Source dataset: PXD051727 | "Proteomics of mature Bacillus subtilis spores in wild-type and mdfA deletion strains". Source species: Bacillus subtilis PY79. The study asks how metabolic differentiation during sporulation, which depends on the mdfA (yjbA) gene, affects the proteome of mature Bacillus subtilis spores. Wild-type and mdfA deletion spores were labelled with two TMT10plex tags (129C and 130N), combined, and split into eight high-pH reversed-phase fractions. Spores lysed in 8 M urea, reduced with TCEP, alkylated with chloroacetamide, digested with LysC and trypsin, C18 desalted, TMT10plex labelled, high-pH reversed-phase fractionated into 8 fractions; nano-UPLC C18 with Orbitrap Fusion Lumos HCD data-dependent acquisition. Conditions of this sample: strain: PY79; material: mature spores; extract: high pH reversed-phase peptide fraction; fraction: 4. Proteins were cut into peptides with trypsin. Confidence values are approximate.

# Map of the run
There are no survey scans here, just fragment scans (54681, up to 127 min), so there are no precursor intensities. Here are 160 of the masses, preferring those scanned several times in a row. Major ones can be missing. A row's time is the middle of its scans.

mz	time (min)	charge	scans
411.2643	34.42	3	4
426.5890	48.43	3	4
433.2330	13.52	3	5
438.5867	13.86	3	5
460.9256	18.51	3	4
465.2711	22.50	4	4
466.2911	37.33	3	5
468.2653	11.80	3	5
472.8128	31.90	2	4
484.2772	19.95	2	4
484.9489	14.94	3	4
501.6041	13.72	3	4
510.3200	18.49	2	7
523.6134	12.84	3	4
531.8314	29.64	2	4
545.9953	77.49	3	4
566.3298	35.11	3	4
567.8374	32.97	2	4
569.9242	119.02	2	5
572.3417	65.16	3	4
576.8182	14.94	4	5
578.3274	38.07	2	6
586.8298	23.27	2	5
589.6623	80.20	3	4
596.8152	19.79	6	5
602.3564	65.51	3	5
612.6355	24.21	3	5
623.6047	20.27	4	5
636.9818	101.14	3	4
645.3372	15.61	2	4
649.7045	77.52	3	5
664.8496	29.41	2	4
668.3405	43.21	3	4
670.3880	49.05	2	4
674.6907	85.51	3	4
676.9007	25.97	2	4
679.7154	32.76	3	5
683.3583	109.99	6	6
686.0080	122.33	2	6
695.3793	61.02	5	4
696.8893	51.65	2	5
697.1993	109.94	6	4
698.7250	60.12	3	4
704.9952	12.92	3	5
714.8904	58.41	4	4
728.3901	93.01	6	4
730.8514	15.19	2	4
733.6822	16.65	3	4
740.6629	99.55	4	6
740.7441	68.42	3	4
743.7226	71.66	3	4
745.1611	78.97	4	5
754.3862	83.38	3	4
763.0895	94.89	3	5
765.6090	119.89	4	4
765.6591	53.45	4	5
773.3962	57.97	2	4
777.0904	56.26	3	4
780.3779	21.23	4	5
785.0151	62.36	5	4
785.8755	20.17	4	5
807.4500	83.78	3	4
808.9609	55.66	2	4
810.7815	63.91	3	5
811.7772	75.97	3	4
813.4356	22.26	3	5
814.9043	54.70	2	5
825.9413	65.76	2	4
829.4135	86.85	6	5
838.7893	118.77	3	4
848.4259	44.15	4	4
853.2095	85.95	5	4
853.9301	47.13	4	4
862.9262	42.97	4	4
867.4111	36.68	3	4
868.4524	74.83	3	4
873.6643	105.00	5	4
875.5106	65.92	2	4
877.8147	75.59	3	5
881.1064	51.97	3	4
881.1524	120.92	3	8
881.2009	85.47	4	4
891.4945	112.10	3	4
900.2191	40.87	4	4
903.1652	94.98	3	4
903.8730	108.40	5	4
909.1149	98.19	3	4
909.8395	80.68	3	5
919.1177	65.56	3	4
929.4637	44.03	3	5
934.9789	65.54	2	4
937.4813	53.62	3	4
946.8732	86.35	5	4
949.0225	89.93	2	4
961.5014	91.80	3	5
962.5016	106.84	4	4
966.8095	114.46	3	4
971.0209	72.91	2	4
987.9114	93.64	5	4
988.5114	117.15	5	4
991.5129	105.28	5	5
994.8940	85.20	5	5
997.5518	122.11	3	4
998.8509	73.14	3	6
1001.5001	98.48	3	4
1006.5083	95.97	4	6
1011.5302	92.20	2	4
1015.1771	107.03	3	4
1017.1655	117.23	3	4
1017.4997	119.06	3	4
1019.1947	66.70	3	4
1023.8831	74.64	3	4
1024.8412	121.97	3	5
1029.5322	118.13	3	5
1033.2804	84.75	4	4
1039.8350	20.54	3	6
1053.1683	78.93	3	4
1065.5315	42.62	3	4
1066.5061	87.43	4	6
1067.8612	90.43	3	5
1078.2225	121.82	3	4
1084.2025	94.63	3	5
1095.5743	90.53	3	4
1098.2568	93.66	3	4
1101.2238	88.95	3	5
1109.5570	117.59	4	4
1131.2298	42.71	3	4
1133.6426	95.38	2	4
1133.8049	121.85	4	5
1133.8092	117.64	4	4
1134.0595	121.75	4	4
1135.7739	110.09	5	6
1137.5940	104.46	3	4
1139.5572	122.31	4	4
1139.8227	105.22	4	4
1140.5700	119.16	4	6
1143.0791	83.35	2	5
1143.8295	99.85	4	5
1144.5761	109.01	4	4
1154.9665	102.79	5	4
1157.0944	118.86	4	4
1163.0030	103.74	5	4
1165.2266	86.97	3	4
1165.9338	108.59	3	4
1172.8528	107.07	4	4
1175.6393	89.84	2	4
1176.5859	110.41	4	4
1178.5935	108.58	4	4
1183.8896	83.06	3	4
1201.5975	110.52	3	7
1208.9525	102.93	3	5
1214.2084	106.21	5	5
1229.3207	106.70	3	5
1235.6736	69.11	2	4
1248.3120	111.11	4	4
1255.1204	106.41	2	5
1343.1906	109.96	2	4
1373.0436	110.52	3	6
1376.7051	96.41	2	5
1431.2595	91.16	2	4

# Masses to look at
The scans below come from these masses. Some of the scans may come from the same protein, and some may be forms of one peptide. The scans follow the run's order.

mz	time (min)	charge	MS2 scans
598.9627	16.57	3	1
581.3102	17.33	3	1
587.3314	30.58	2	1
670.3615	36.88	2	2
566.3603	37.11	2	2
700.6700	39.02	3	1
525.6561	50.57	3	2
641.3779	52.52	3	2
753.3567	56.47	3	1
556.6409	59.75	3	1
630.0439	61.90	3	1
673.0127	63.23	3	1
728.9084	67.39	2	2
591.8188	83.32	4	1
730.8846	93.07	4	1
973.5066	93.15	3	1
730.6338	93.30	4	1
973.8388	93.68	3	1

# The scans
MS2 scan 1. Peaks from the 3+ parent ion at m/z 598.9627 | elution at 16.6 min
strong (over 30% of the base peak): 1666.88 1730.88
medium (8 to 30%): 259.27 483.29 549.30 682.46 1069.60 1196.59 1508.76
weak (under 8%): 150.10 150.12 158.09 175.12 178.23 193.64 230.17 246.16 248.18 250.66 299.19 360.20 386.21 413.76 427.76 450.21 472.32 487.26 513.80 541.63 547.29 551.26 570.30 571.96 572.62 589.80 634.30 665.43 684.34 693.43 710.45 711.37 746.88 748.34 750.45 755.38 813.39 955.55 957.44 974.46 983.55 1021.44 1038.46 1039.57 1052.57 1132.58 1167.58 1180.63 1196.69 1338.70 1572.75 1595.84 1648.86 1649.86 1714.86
Fragment assignments: 158.09 -> y1-NH3, 175.12 -> y1, 193.64 -> b1^2+, 230.17 -> intact tag, 246.16 -> y2, 250.66 -> b2^2+, 299.19 -> b3^2+, 386.21 -> y4-CH4SO, 427.76 -> b6^2+, 450.21 -> y4, 472.32 -> a2, 483.29 -> b2-NH3, 487.26 -> y5-CH4SO, 549.30 -> b8^2+, 551.26 -> y5, 634.30 -> y6-CH4SO, 682.46 -> a4, 693.43 -> b4-NH3, 710.45 -> b4, 748.34 -> y7-CH4SO, 750.45 -> b5-NH3, 955.55 -> a7, 983.55 -> b7, 1021.44 -> y10-CH4SO, 1180.63 -> b9-CH4SO, 1338.70 -> b11-CH4SO
Match: (+229.16)-RNPIGSENM(+15.99)TGM(+15.99)AR
Probability correct: 90%

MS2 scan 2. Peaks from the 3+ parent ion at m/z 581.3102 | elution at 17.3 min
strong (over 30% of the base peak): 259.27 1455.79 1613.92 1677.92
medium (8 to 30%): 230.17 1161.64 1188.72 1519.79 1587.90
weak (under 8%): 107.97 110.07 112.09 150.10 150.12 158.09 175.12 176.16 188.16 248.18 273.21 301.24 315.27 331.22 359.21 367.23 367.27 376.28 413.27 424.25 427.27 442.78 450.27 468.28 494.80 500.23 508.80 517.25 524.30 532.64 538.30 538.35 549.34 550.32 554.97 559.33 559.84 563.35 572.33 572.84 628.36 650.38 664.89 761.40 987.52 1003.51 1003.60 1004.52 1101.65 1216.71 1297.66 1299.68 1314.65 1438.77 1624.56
Fragment assignments: 110.07 -> H immonium, 112.09 -> R-NH3 immonium, 158.09 -> y1-NH3, 175.12 -> y1, 230.17 -> intact tag, 331.22 -> a1, 359.21 -> b1, 427.27 -> b3^2+, 468.28 -> a2, 508.80 -> b4^2+, 550.32 -> b5-H2O^2+, 559.33 -> b5^2+, 1188.72 -> a6, 1216.71 -> b6
Match: (+229.16)-EHK(+229.16)YTVM(+15.99)M(+15.99)GR
Probability correct: 75%

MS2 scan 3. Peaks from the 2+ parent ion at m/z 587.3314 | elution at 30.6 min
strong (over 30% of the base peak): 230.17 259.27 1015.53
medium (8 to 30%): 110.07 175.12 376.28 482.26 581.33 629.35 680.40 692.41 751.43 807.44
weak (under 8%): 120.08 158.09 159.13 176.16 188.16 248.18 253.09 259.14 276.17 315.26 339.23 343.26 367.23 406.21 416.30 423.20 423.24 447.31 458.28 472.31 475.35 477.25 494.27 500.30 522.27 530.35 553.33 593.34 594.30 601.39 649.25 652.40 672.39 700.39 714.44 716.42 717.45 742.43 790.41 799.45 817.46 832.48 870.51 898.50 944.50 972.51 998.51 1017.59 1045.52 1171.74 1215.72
Fragment assignments: 110.07 -> H immonium, 120.08 -> F immonium, 158.09 -> y1-NH3, 175.12 -> y1, 230.17 -> intact tag, 259.14 -> y2-NH3, 276.17 -> y2, 339.23 -> a1, 367.23 -> b1, 406.21 -> y3-NH3, 423.24 -> y3, 477.25 -> y4-NH3, 482.26 -> b2, 494.27 -> y4, 553.33 -> a3, 581.33 -> b3, 593.34 -> y5, 652.40 -> a4, 680.40 -> b4, 692.41 -> y6, 751.43 -> b5, 790.41 -> y7-NH3, 807.44 -> y7, 870.51 -> a6, 898.50 -> b6
Match: (+229.16)-HDVVAFTR
Probability correct: 99%

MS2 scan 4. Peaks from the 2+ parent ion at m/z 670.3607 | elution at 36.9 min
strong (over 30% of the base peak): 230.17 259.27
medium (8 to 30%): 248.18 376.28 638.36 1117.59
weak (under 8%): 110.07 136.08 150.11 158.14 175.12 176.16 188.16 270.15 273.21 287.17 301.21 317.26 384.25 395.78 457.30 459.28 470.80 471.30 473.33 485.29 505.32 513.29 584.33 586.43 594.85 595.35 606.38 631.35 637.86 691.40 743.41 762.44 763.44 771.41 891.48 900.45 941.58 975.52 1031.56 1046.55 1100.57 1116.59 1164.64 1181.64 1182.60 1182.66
Fragment assignments: 230.17 -> intact tag, 273.21 -> a1, 301.21 -> b1, 376.28 -> y1, 384.25 -> b2-CH4SO, 505.32 -> y2, 513.29 -> b3-CH4SO, 584.33 -> b4-CH4SO, 637.86 -> parent-CH4SO^2+, 638.36 -> parent-CH4SO^2+ isotope, 691.40 -> y3, 762.44 -> y4, 763.44 -> y4 isotope, 891.48 -> y5
Match: (+229.16)-AM(+15.99)EAWEK(+229.16) at M+1
Probability correct: 90%

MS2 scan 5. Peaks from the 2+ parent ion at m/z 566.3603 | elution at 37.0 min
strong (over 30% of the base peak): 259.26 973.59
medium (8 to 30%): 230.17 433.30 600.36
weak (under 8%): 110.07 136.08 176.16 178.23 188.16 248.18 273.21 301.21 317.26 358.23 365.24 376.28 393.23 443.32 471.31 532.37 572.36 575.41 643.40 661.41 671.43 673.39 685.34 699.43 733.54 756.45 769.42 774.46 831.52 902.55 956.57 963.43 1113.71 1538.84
Fragment assignments: 230.17 -> intact tag, 273.21 -> a1, 301.21 -> b1, 358.23 -> b2, 376.28 -> y1, 433.30 -> y2, 443.32 -> a3, 471.31 -> b3, 532.37 -> y3, 572.36 -> a4, 600.36 -> b4, 643.40 -> y4-H2O, 661.41 -> y4, 671.43 -> a5, 699.43 -> b5, 756.45 -> b6, 831.52 -> y6
Match: (+229.16)-AGIEVGK(+229.16)
Probability correct: 99%

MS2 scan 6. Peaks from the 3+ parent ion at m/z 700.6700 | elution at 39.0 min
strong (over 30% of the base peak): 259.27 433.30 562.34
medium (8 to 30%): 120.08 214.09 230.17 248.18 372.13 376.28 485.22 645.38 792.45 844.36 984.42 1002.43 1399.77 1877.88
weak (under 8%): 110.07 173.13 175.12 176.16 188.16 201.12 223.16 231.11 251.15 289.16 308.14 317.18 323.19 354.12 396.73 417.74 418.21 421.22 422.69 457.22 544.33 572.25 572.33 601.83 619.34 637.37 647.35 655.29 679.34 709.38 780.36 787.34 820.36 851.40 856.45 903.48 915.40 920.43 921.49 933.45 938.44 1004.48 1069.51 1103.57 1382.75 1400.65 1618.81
Fragment assignments: 175.12 -> y1, 230.17 -> intact tag, 289.16 -> y2, 418.21 -> y3, 619.34 -> b3-NH3, 679.34 -> parent-CH4SO^3+, 820.36 -> y6, 933.45 -> y7, 1004.48 -> y8, 1103.57 -> b8-CH4SO, 1400.65 -> y12-CH4SO, 1618.81 -> b12-CH4SO
Match: (+229.16)-YSRPEM(+15.99)SAIWTDENR
Probability correct: 90%

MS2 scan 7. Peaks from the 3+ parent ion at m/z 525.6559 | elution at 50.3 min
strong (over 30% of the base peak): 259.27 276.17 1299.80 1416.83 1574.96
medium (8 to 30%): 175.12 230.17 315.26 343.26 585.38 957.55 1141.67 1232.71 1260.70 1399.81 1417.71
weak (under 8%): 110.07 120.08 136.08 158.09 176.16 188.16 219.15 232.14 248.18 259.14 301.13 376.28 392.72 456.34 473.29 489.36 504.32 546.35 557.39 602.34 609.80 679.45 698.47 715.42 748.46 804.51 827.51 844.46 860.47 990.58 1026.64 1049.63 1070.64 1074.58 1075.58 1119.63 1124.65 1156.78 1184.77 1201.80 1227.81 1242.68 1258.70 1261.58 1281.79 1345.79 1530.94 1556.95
Fragment assignments: 158.09 -> y1-NH3, 175.12 -> y1, 230.17 -> intact tag, 259.14 -> y2-NH3, 276.17 -> y2, 315.26 -> a1, 343.26 -> b1, 456.34 -> b2, 473.29 -> int K(+229.16)D, 557.39 -> a3, 585.38 -> b3, 602.34 -> int EK(+229.16)D, 698.47 -> b4, 715.42 -> int IEK(+229.16)D, 748.46 -> y4, 827.51 -> b5, 860.47 -> y5-NH3, 990.58 -> y6, 1119.63 -> y7, 1156.78 -> a6, 1184.77 -> b6, 1232.71 -> y8, 1281.79 -> b7-H2O, 1299.80 -> b7, 1574.96 -> parent
Match: (+229.16)-ILEIEK(+229.16)DTR
Probability correct: 99%

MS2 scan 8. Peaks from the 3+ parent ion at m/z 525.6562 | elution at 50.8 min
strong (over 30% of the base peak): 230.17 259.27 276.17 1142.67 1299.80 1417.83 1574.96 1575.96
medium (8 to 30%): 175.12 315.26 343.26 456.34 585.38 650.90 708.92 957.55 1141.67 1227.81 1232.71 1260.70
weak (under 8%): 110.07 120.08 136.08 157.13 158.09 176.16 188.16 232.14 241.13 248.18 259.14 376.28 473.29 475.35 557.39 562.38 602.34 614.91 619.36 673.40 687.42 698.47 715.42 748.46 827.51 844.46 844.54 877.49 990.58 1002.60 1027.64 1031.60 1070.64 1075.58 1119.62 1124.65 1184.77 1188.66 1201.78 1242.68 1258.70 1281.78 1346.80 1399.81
The same precursor as scan 7. The peaks in common include scan 7's b6, b7, y1, y2, y4, y6, y7 and y8.
Fragment assignments: 158.09 -> y1-NH3, 175.12 -> y1, 230.17 -> intact tag, 259.14 -> y2-NH3, 276.17 -> y2, 315.26 -> a1, 343.26 -> b1, 456.34 -> b2, 557.39 -> a3, 585.38 -> b3, 602.34 -> int EK(+229.16)D, 698.47 -> b4, 715.42 -> int IEK(+229.16)D, 748.46 -> y4, 827.51 -> b5, 877.49 -> y5, 990.58 -> y6, 1119.62 -> y7, 1184.77 -> b6, 1232.71 -> y8, 1281.78 -> b7-H2O, 1299.80 -> b7, 1574.96 -> parent, 1575.96 -> parent isotope
Match: (+229.16)-ILEIEK(+229.16)DTR
Probability correct: 99%

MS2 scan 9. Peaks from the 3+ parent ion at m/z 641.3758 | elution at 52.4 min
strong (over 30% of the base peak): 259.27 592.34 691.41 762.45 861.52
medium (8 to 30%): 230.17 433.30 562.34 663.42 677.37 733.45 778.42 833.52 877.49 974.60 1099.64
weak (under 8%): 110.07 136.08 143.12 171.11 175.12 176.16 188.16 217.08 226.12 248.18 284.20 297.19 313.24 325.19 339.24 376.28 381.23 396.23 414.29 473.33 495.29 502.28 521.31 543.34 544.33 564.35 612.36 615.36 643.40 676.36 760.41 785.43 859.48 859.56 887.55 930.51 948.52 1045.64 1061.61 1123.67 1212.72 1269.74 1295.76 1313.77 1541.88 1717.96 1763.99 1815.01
Fragment assignments: 110.07 -> H immonium, 143.12 -> int AV-CO, 171.11 -> int AV, 217.08 -> int TD, 226.12 -> int PGA, 230.17 -> intact tag, 284.20 -> int AVL, 325.19 -> int PGAV, 339.24 -> a1, 376.28 -> y1, 396.23 -> int PGAVA, 433.30 -> y2, 495.29 -> int PGAVAV, 521.31 -> b3, 544.33 -> y3-H2O, 562.34 -> y3, 564.35 -> a4, 592.34 -> b4, 663.42 -> a5, 677.37 -> y4, 691.41 -> b5, 760.41 -> y5-H2O, 762.45 -> b6, 778.42 -> y5, 833.52 -> a7, 859.48 -> y6-H2O, 861.52 -> b7, 877.49 -> y6, 930.51 -> y7-H2O, 948.52 -> y7, 974.60 -> b8, 1045.64 -> b9, 1061.61 -> y8, 1313.77 -> y11-NH3
Match: (+229.16)-HPGAVAVLAVTDEGK(+229.16)
Probability correct: 99%

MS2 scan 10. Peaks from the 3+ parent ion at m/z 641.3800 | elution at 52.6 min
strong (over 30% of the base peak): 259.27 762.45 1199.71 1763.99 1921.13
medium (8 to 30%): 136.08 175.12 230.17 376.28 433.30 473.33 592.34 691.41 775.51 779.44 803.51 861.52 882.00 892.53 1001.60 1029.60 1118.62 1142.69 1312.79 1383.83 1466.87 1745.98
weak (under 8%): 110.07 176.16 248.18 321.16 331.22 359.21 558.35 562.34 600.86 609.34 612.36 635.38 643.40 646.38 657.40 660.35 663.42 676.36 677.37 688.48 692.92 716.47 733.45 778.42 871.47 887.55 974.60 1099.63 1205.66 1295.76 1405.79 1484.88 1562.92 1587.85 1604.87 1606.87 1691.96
The same precursor as scan 9 and at about the same time. The peaks in common include that scan's b6, b7, b8, y1, y2, y3, y4 and y5.
Fragment assignments: 110.07 -> H immonium, 230.17 -> intact tag, 376.28 -> y1, 433.30 -> y2, 562.34 -> y3, 592.34 -> b4, 635.38 -> parent-H2O^3+, 663.42 -> a5, 677.37 -> y4, 691.41 -> b5, 762.45 -> b6, 778.42 -> y5, 861.52 -> b7, 974.60 -> b8
Match: (+229.16)-HPGAVAVLAVTDEGK(+229.16)
Probability correct: 90%
Likely co-fragmented peptide: (+229.16)-EK(+229.16)SPEIGLATVYR (3+), giving 175.12 -> y1, 609.34 -> y5, 716.47 -> b2, 779.44 -> y7, 803.51 -> b3, 892.53 -> y8, 1029.60 -> b5, 1118.62 -> y10, 1142.69 -> b6, 1199.71 -> b7, 1205.66 -> y11, 1312.79 -> b8, 1383.83 -> b9, 1484.88 -> b10, 1562.92 -> y12

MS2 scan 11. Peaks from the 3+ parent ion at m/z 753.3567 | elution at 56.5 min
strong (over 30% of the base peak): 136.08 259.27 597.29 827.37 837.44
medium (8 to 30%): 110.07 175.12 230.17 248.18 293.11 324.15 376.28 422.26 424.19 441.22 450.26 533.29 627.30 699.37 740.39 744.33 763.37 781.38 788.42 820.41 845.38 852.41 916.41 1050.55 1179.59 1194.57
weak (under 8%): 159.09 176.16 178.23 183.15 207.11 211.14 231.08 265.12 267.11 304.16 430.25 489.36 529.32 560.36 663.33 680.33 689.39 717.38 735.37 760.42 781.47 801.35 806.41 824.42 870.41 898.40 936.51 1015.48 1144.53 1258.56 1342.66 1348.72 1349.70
Fragment assignments: 110.07 -> H immonium, 136.08 -> Y immonium, 159.09 -> W immonium, 175.12 -> y1, 183.15 -> int PL-CO, 211.14 -> int PL, 230.17 -> intact tag, 265.12 -> int YE-CO, 267.11 -> int HE, 293.11 -> int YE, 304.16 -> y2, 324.15 -> int WH, 422.26 -> a2, 424.19 -> y3-NH3, 441.22 -> y3, 450.26 -> b2, 533.29 -> b3-CH4SO, 597.29 -> b3, 627.30 -> y4, 663.33 -> int PLWHE, 680.33 -> b4-CH4SO, 740.39 -> y5, 744.33 -> b4, 781.38 -> b5-CH4SO, 820.41 -> y6-NH3, 827.37 -> b5-H2O, 837.44 -> y6, 845.38 -> b5, 852.41 -> b6-CH4SO, 898.40 -> b6-H2O, 916.41 -> b6, 936.51 -> y7, 1015.48 -> b7-CH4SO, 1050.55 -> y8, 1144.53 -> b8-CH4SO, 1179.59 -> y9, 1258.56 -> b9-CH4SO, 1342.66 -> y10
Match: (+229.16)-GYM(+15.99)M(+15.99)TAYENVPLWHER
Probability correct: 99%

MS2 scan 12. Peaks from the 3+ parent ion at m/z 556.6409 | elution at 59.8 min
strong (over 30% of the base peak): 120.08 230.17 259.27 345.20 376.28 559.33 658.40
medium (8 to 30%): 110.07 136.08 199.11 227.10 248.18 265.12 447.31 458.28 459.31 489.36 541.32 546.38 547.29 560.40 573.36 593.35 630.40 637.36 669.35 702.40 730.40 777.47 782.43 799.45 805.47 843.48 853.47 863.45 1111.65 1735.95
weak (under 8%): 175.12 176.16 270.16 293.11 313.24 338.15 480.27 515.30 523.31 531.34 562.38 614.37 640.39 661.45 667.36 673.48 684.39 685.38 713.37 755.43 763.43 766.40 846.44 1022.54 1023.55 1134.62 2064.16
Fragment assignments: 120.08 -> F immonium, 230.17 -> intact tag, 345.20 -> b1, 376.28 -> y1, 458.28 -> b2, 459.31 -> y2-CH4SO, 523.31 -> y2, 531.34 -> a3, 541.32 -> b3-H2O, 559.33 -> b3, 573.36 -> y3-CH4SO, 630.40 -> a4, 637.36 -> y3, 640.39 -> b4-H2O, 658.40 -> b4, 702.40 -> y4-CH4SO, 766.40 -> y4, 777.47 -> a5, 799.45 -> y5-CH4SO, 805.47 -> b5, 863.45 -> y5
Match: (+229.16)-N(+0.98)LTVFPENM(+15.99)K(+229.16)
Probability correct: 99%

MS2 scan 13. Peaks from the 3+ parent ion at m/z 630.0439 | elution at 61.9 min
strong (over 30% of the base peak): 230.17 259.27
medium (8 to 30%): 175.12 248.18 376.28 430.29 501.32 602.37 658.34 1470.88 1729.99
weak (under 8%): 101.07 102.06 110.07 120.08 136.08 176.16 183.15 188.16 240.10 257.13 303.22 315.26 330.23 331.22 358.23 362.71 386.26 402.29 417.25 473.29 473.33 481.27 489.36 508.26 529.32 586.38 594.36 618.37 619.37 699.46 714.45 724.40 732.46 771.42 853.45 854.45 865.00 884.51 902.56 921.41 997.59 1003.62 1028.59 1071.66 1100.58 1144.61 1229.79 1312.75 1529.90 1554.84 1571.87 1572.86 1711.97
Fragment assignments: 101.07 -> Q immonium, 102.06 -> E immonium, 175.12 -> y1, 230.17 -> intact tag, 330.23 -> a1, 358.23 -> b1, 417.25 -> y3, 658.34 -> b4, 771.42 -> b5, 884.51 -> b6, 997.59 -> b7
Match: (+229.16)-QANDILLK(+229.16)DLER at M+2
Probability correct: 85%

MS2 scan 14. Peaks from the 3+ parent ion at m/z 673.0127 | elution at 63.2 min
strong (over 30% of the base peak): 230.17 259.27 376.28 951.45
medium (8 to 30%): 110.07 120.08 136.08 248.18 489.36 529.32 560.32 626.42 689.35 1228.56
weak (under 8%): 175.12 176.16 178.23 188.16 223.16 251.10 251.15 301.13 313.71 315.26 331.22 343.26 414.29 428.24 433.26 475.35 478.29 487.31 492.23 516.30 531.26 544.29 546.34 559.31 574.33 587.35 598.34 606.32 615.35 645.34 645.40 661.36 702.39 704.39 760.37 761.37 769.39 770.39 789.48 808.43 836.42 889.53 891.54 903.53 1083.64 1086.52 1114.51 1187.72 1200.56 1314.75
Fragment assignments: 110.07 -> H immonium, 120.08 -> F immonium, 136.08 -> Y immonium, 223.16 -> int HL-CO, 230.17 -> intact tag, 251.15 -> int HL, 301.13 -> int YH, 313.71 -> y3^2+, 315.26 -> a1, 343.26 -> b1, 376.28 -> y1, 414.29 -> b2, 489.36 -> y2, 529.32 -> b3, 626.42 -> y3, 661.36 -> a4, 689.35 -> b4, 789.48 -> y4, 808.43 -> a5, 836.42 -> b5, 903.53 -> y5, 951.45 -> b6, 1086.52 -> a7, 1114.51 -> b7, 1200.56 -> a8, 1228.56 -> b8
Match: (+229.16)-IADC(+57.02)FDYNYHLK(+229.16)
Probability correct: 99%

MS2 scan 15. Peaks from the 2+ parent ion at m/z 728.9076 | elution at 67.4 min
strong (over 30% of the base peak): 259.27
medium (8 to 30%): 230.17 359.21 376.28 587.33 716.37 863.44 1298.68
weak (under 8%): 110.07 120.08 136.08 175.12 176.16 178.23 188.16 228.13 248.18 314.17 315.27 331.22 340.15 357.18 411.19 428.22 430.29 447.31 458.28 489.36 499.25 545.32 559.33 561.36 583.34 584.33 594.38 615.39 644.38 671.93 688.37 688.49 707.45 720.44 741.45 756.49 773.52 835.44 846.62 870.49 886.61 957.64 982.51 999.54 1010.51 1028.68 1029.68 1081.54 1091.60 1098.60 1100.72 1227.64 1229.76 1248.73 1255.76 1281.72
Fragment assignments: 120.08 -> F immonium, 230.17 -> intact tag, 331.22 -> a1, 359.21 -> b1, 376.28 -> y1, 430.29 -> a2, 447.31 -> y2, 458.28 -> b2, 559.33 -> a3, 587.33 -> b3, 594.38 -> y3, 688.37 -> a4, 716.37 -> b4, 741.45 -> y4, 835.44 -> a5, 863.44 -> b5, 870.49 -> y5, 982.51 -> y6-NH3, 999.54 -> y6, 1010.51 -> b6, 1081.54 -> b7, 1098.60 -> y7
Match: (+229.16)-EVEEFFAK(+229.16)
Probability correct: 99%

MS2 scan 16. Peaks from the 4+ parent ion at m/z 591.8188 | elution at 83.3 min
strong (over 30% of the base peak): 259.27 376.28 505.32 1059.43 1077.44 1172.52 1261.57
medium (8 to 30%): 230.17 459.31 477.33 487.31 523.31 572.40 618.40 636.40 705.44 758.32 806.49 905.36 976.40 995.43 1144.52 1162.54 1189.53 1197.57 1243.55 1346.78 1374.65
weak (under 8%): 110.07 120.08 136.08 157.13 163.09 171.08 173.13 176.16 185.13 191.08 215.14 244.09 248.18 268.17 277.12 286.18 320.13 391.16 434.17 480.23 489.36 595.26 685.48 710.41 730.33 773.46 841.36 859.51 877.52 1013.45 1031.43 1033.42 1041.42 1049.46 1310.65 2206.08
Fragment assignments: 110.07 -> H immonium, 136.08 -> Y immonium, 157.13 -> int LA-CO, 185.13 -> int LA, 215.14 -> int TL, 230.17 -> intact tag, 268.17 -> int ATL-H2O, 286.18 -> int ATL, 376.28 -> y1, 480.23 -> b4, 487.31 -> y2-H2O, 505.32 -> y2, 595.26 -> b5, 618.40 -> y3, 705.44 -> y4, 730.33 -> a6, 758.32 -> b6, 806.49 -> y5, 841.36 -> b7-CH4SO, 859.51 -> y6-H2O, 877.52 -> y6, 905.36 -> b7, 976.40 -> b8, 1013.45 -> b9-CH4SO, 1049.46 -> a9, 1059.43 -> b9-H2O, 1077.44 -> b9, 1172.52 -> b10-H2O, 1197.57 -> b11-CH4SO, 1243.55 -> b11-H2O, 1261.57 -> b11, 1310.65 -> b12-CH4SO, 1374.65 -> b12
Match: DRHADYM(+15.99)ATLALIATSIEK(+229.16)
Probability correct: 99%

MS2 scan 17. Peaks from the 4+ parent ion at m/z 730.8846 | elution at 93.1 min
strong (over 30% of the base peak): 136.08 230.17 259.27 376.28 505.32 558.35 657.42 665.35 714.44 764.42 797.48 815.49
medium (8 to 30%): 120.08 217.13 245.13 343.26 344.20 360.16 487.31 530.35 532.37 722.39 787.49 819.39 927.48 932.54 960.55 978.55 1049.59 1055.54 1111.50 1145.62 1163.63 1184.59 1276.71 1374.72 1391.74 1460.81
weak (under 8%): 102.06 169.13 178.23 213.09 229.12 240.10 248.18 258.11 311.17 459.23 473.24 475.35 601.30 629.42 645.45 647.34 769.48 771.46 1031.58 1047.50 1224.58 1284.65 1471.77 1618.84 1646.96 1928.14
Fragment assignments: 102.06 -> E immonium, 120.08 -> F immonium, 136.08 -> Y immonium, 213.09 -> int DP, 217.13 -> int PF-CO, 229.12 -> int ID, 230.17 -> intact tag, 240.10 -> int EQ-H2O, 245.13 -> int PF, 258.11 -> int EQ, 343.26 -> b1, 344.20 -> int PFV, 360.16 -> int DPF, 376.28 -> y1, 459.23 -> int DPFV, 473.24 -> int IDPF, 487.31 -> b3, 505.32 -> y2, 530.35 -> a4, 558.35 -> b4, 601.30 -> int PFVEQ, 629.42 -> a5, 647.34 -> y3-H2O, 657.42 -> b5, 665.35 -> y3, 714.44 -> b6, 764.42 -> y4, 787.49 -> a7, 797.48 -> b7-H2O, 815.49 -> b7, 927.48 -> y5, 978.55 -> b8, 1031.58 -> b9-H2O, 1049.59 -> b9, 1055.54 -> y6, 1145.62 -> b10-H2O, 1163.63 -> b10, 1184.59 -> y7, 1276.71 -> b11, 1374.72 -> b12-NH3, 1391.74 -> b12, 1471.77 -> b13-NH3, 1618.84 -> b14-NH3
Match: (+229.16)-ISGAVGTYANIDPFVEQYVC(+57.02)EK(+229.16) at M+2
Probability correct: 99%

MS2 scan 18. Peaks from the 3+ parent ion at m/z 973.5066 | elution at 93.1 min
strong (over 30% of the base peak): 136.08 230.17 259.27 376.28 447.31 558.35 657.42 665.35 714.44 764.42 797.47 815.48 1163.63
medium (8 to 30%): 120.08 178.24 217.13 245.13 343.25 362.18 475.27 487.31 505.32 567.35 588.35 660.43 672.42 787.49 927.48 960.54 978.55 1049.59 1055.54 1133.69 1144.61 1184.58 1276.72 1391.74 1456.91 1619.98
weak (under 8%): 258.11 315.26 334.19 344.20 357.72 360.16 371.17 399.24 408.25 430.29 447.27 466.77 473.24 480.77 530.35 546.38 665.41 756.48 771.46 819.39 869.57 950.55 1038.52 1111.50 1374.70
Fragment assignments: 120.08 -> F immonium, 136.08 -> Y immonium, 217.13 -> int PF-CO, 230.17 -> intact tag, 245.13 -> int PF, 258.11 -> int EQ, 315.26 -> a1, 343.25 -> b1, 344.20 -> int PFV, 360.16 -> int DPF, 376.28 -> y1, 430.29 -> b2, 473.24 -> int IDPF, 487.31 -> b3, 505.32 -> y2, 530.35 -> a4, 558.35 -> b4, 657.42 -> b5, 665.35 -> y3, 714.44 -> b6, 764.42 -> y4, 787.49 -> a7, 797.47 -> b7-H2O, 815.48 -> b7, 927.48 -> y5, 950.55 -> a8, 960.54 -> b8-H2O, 978.55 -> b8, 1038.52 -> y6-NH3, 1049.59 -> b9, 1055.54 -> y6, 1163.63 -> b10, 1184.58 -> y7, 1276.72 -> b11, 1391.74 -> b12
Match: (+229.16)-ISGAVGTYANIDPFVEQYVC(+57.02)EK(+229.16)
Probability correct: 99%

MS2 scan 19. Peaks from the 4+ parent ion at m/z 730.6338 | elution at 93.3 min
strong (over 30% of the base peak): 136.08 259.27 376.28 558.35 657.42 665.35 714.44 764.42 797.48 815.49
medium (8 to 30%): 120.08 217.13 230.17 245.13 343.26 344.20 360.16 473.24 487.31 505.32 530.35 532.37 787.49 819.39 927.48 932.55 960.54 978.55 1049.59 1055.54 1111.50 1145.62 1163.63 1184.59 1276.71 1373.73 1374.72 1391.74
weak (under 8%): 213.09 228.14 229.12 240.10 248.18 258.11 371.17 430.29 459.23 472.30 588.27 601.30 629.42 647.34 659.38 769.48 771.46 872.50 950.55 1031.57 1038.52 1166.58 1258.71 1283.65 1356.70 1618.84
Fragment assignments: 120.08 -> F immonium, 136.08 -> Y immonium, 213.09 -> int DP, 217.13 -> int PF-CO, 228.14 -> int NI, 229.12 -> int ID, 230.17 -> intact tag, 240.10 -> int EQ-H2O, 245.13 -> int PF, 258.11 -> int EQ, 343.26 -> b1, 344.20 -> int PFV, 360.16 -> int DPF, 376.28 -> y1, 430.29 -> b2, 459.23 -> int DPFV, 473.24 -> int IDPF, 487.31 -> b3, 505.32 -> y2, 530.35 -> a4, 558.35 -> b4, 601.30 -> int PFVEQ, 629.42 -> a5, 647.34 -> y3-H2O, 657.42 -> b5, 665.35 -> y3, 714.44 -> b6, 764.42 -> y4, 787.49 -> a7, 797.48 -> b7-H2O, 815.49 -> b7, 927.48 -> y5, 950.55 -> a8, 960.54 -> b8-H2O, 978.55 -> b8, 1031.57 -> b9-H2O, 1038.52 -> y6-NH3, 1049.59 -> b9, 1055.54 -> y6, 1145.62 -> b10-H2O, 1163.63 -> b10, 1166.58 -> y7-H2O, 1184.59 -> y7, 1258.71 -> b11-H2O, 1276.71 -> b11, 1283.65 -> y8, 1373.73 -> b12-H2O, 1374.72 -> b12-NH3, 1391.74 -> b12, 1618.84 -> b14-NH3
Match: (+229.16)-ISGAVGTYANIDPFVEQYVC(+57.02)EK(+229.16) at M+1
Probability correct: 99%

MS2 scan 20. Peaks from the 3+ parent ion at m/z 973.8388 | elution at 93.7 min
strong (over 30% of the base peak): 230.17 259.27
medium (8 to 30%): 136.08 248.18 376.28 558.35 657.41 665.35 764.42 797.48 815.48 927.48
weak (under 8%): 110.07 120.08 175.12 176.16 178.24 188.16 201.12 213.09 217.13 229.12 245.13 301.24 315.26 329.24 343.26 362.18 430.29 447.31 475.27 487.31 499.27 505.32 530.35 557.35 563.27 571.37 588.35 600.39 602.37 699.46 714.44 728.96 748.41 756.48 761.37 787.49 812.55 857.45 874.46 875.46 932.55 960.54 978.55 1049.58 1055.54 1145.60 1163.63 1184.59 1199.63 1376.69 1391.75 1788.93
Fragment assignments: 120.08 -> F immonium, 136.08 -> Y immonium, 201.12 -> int ID-CO, 213.09 -> int DP, 217.13 -> int PF-CO, 229.12 -> int ID, 230.17 -> intact tag, 245.13 -> int PF, 315.26 -> a1, 343.26 -> b1, 376.28 -> y1, 430.29 -> b2, 487.31 -> b3, 505.32 -> y2, 530.35 -> a4, 558.35 -> b4, 657.41 -> b5, 665.35 -> y3, 714.44 -> b6, 764.42 -> y4, 787.49 -> a7, 797.48 -> b7-H2O, 815.48 -> b7, 927.48 -> y5, 960.54 -> b8-H2O, 978.55 -> b8, 1049.58 -> b9, 1055.54 -> y6, 1163.63 -> b10, 1184.59 -> y7, 1391.75 -> b12
Match: (+229.16)-ISGAVGTYANIDPFVEQYVC(+57.02)EK(+229.16) at M+1
Probability correct: 99%

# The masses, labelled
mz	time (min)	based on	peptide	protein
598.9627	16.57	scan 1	(+229.16)-RNPIGSENM(+15.99)TGM(+15.99)AR	purB
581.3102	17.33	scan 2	(+229.16)-EHK(+229.16)YTVM(+15.99)M(+15.99)GR (uncertain)	purB, if the peptide is right
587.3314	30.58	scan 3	(+229.16)-HDVVAFTR	purB
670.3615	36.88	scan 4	(+229.16)-AM(+15.99)EAWEK(+229.16) at M+1	purB
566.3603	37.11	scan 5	(+229.16)-AGIEVGK(+229.16)	purB
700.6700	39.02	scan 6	(+229.16)-YSRPEM(+15.99)SAIWTDENR	purB
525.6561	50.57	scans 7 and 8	(+229.16)-ILEIEK(+229.16)DTR	purB
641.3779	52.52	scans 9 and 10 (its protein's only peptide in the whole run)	(+229.16)-HPGAVAVLAVTDEGK(+229.16)	nudF (rests on one peptide)
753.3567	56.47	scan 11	(+229.16)-GYM(+15.99)M(+15.99)TAYENVPLWHER	purB
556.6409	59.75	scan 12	(+229.16)-N(+0.98)LTVFPENM(+15.99)K(+229.16)	purB
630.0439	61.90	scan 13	(+229.16)-QANDILLK(+229.16)DLER at M+2	purB
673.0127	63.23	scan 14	(+229.16)-IADC(+57.02)FDYNYHLK(+229.16)	purB
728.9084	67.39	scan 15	(+229.16)-EVEEFFAK(+229.16)	purB
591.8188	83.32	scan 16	DRHADYM(+15.99)ATLALIATSIEK(+229.16)	purB
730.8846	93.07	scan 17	(+229.16)-ISGAVGTYANIDPFVEQYVC(+57.02)EK(+229.16) at M+2	purB
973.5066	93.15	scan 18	(+229.16)-ISGAVGTYANIDPFVEQYVC(+57.02)EK(+229.16)	purB
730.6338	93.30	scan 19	(+229.16)-ISGAVGTYANIDPFVEQYVC(+57.02)EK(+229.16) at M+1	purB
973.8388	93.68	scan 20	(+229.16)-ISGAVGTYANIDPFVEQYVC(+57.02)EK(+229.16) at M+1	purB

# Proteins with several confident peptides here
- Scans 1, 3, 4, 5, 6, 7, 8, 11, 12, 13, 14, 15, 16, 17, 18, 19 and 20: 13 peptides of Adenylosuccinate lyase (purB, P12047). These scans cover residues 5-19, 59-75, 108-119, 173-201, 217-235, 250-257, 269-282, 286-301, 333-342, 379-385 and 408-419 of its 431 residues. Scan 2 may belong here too.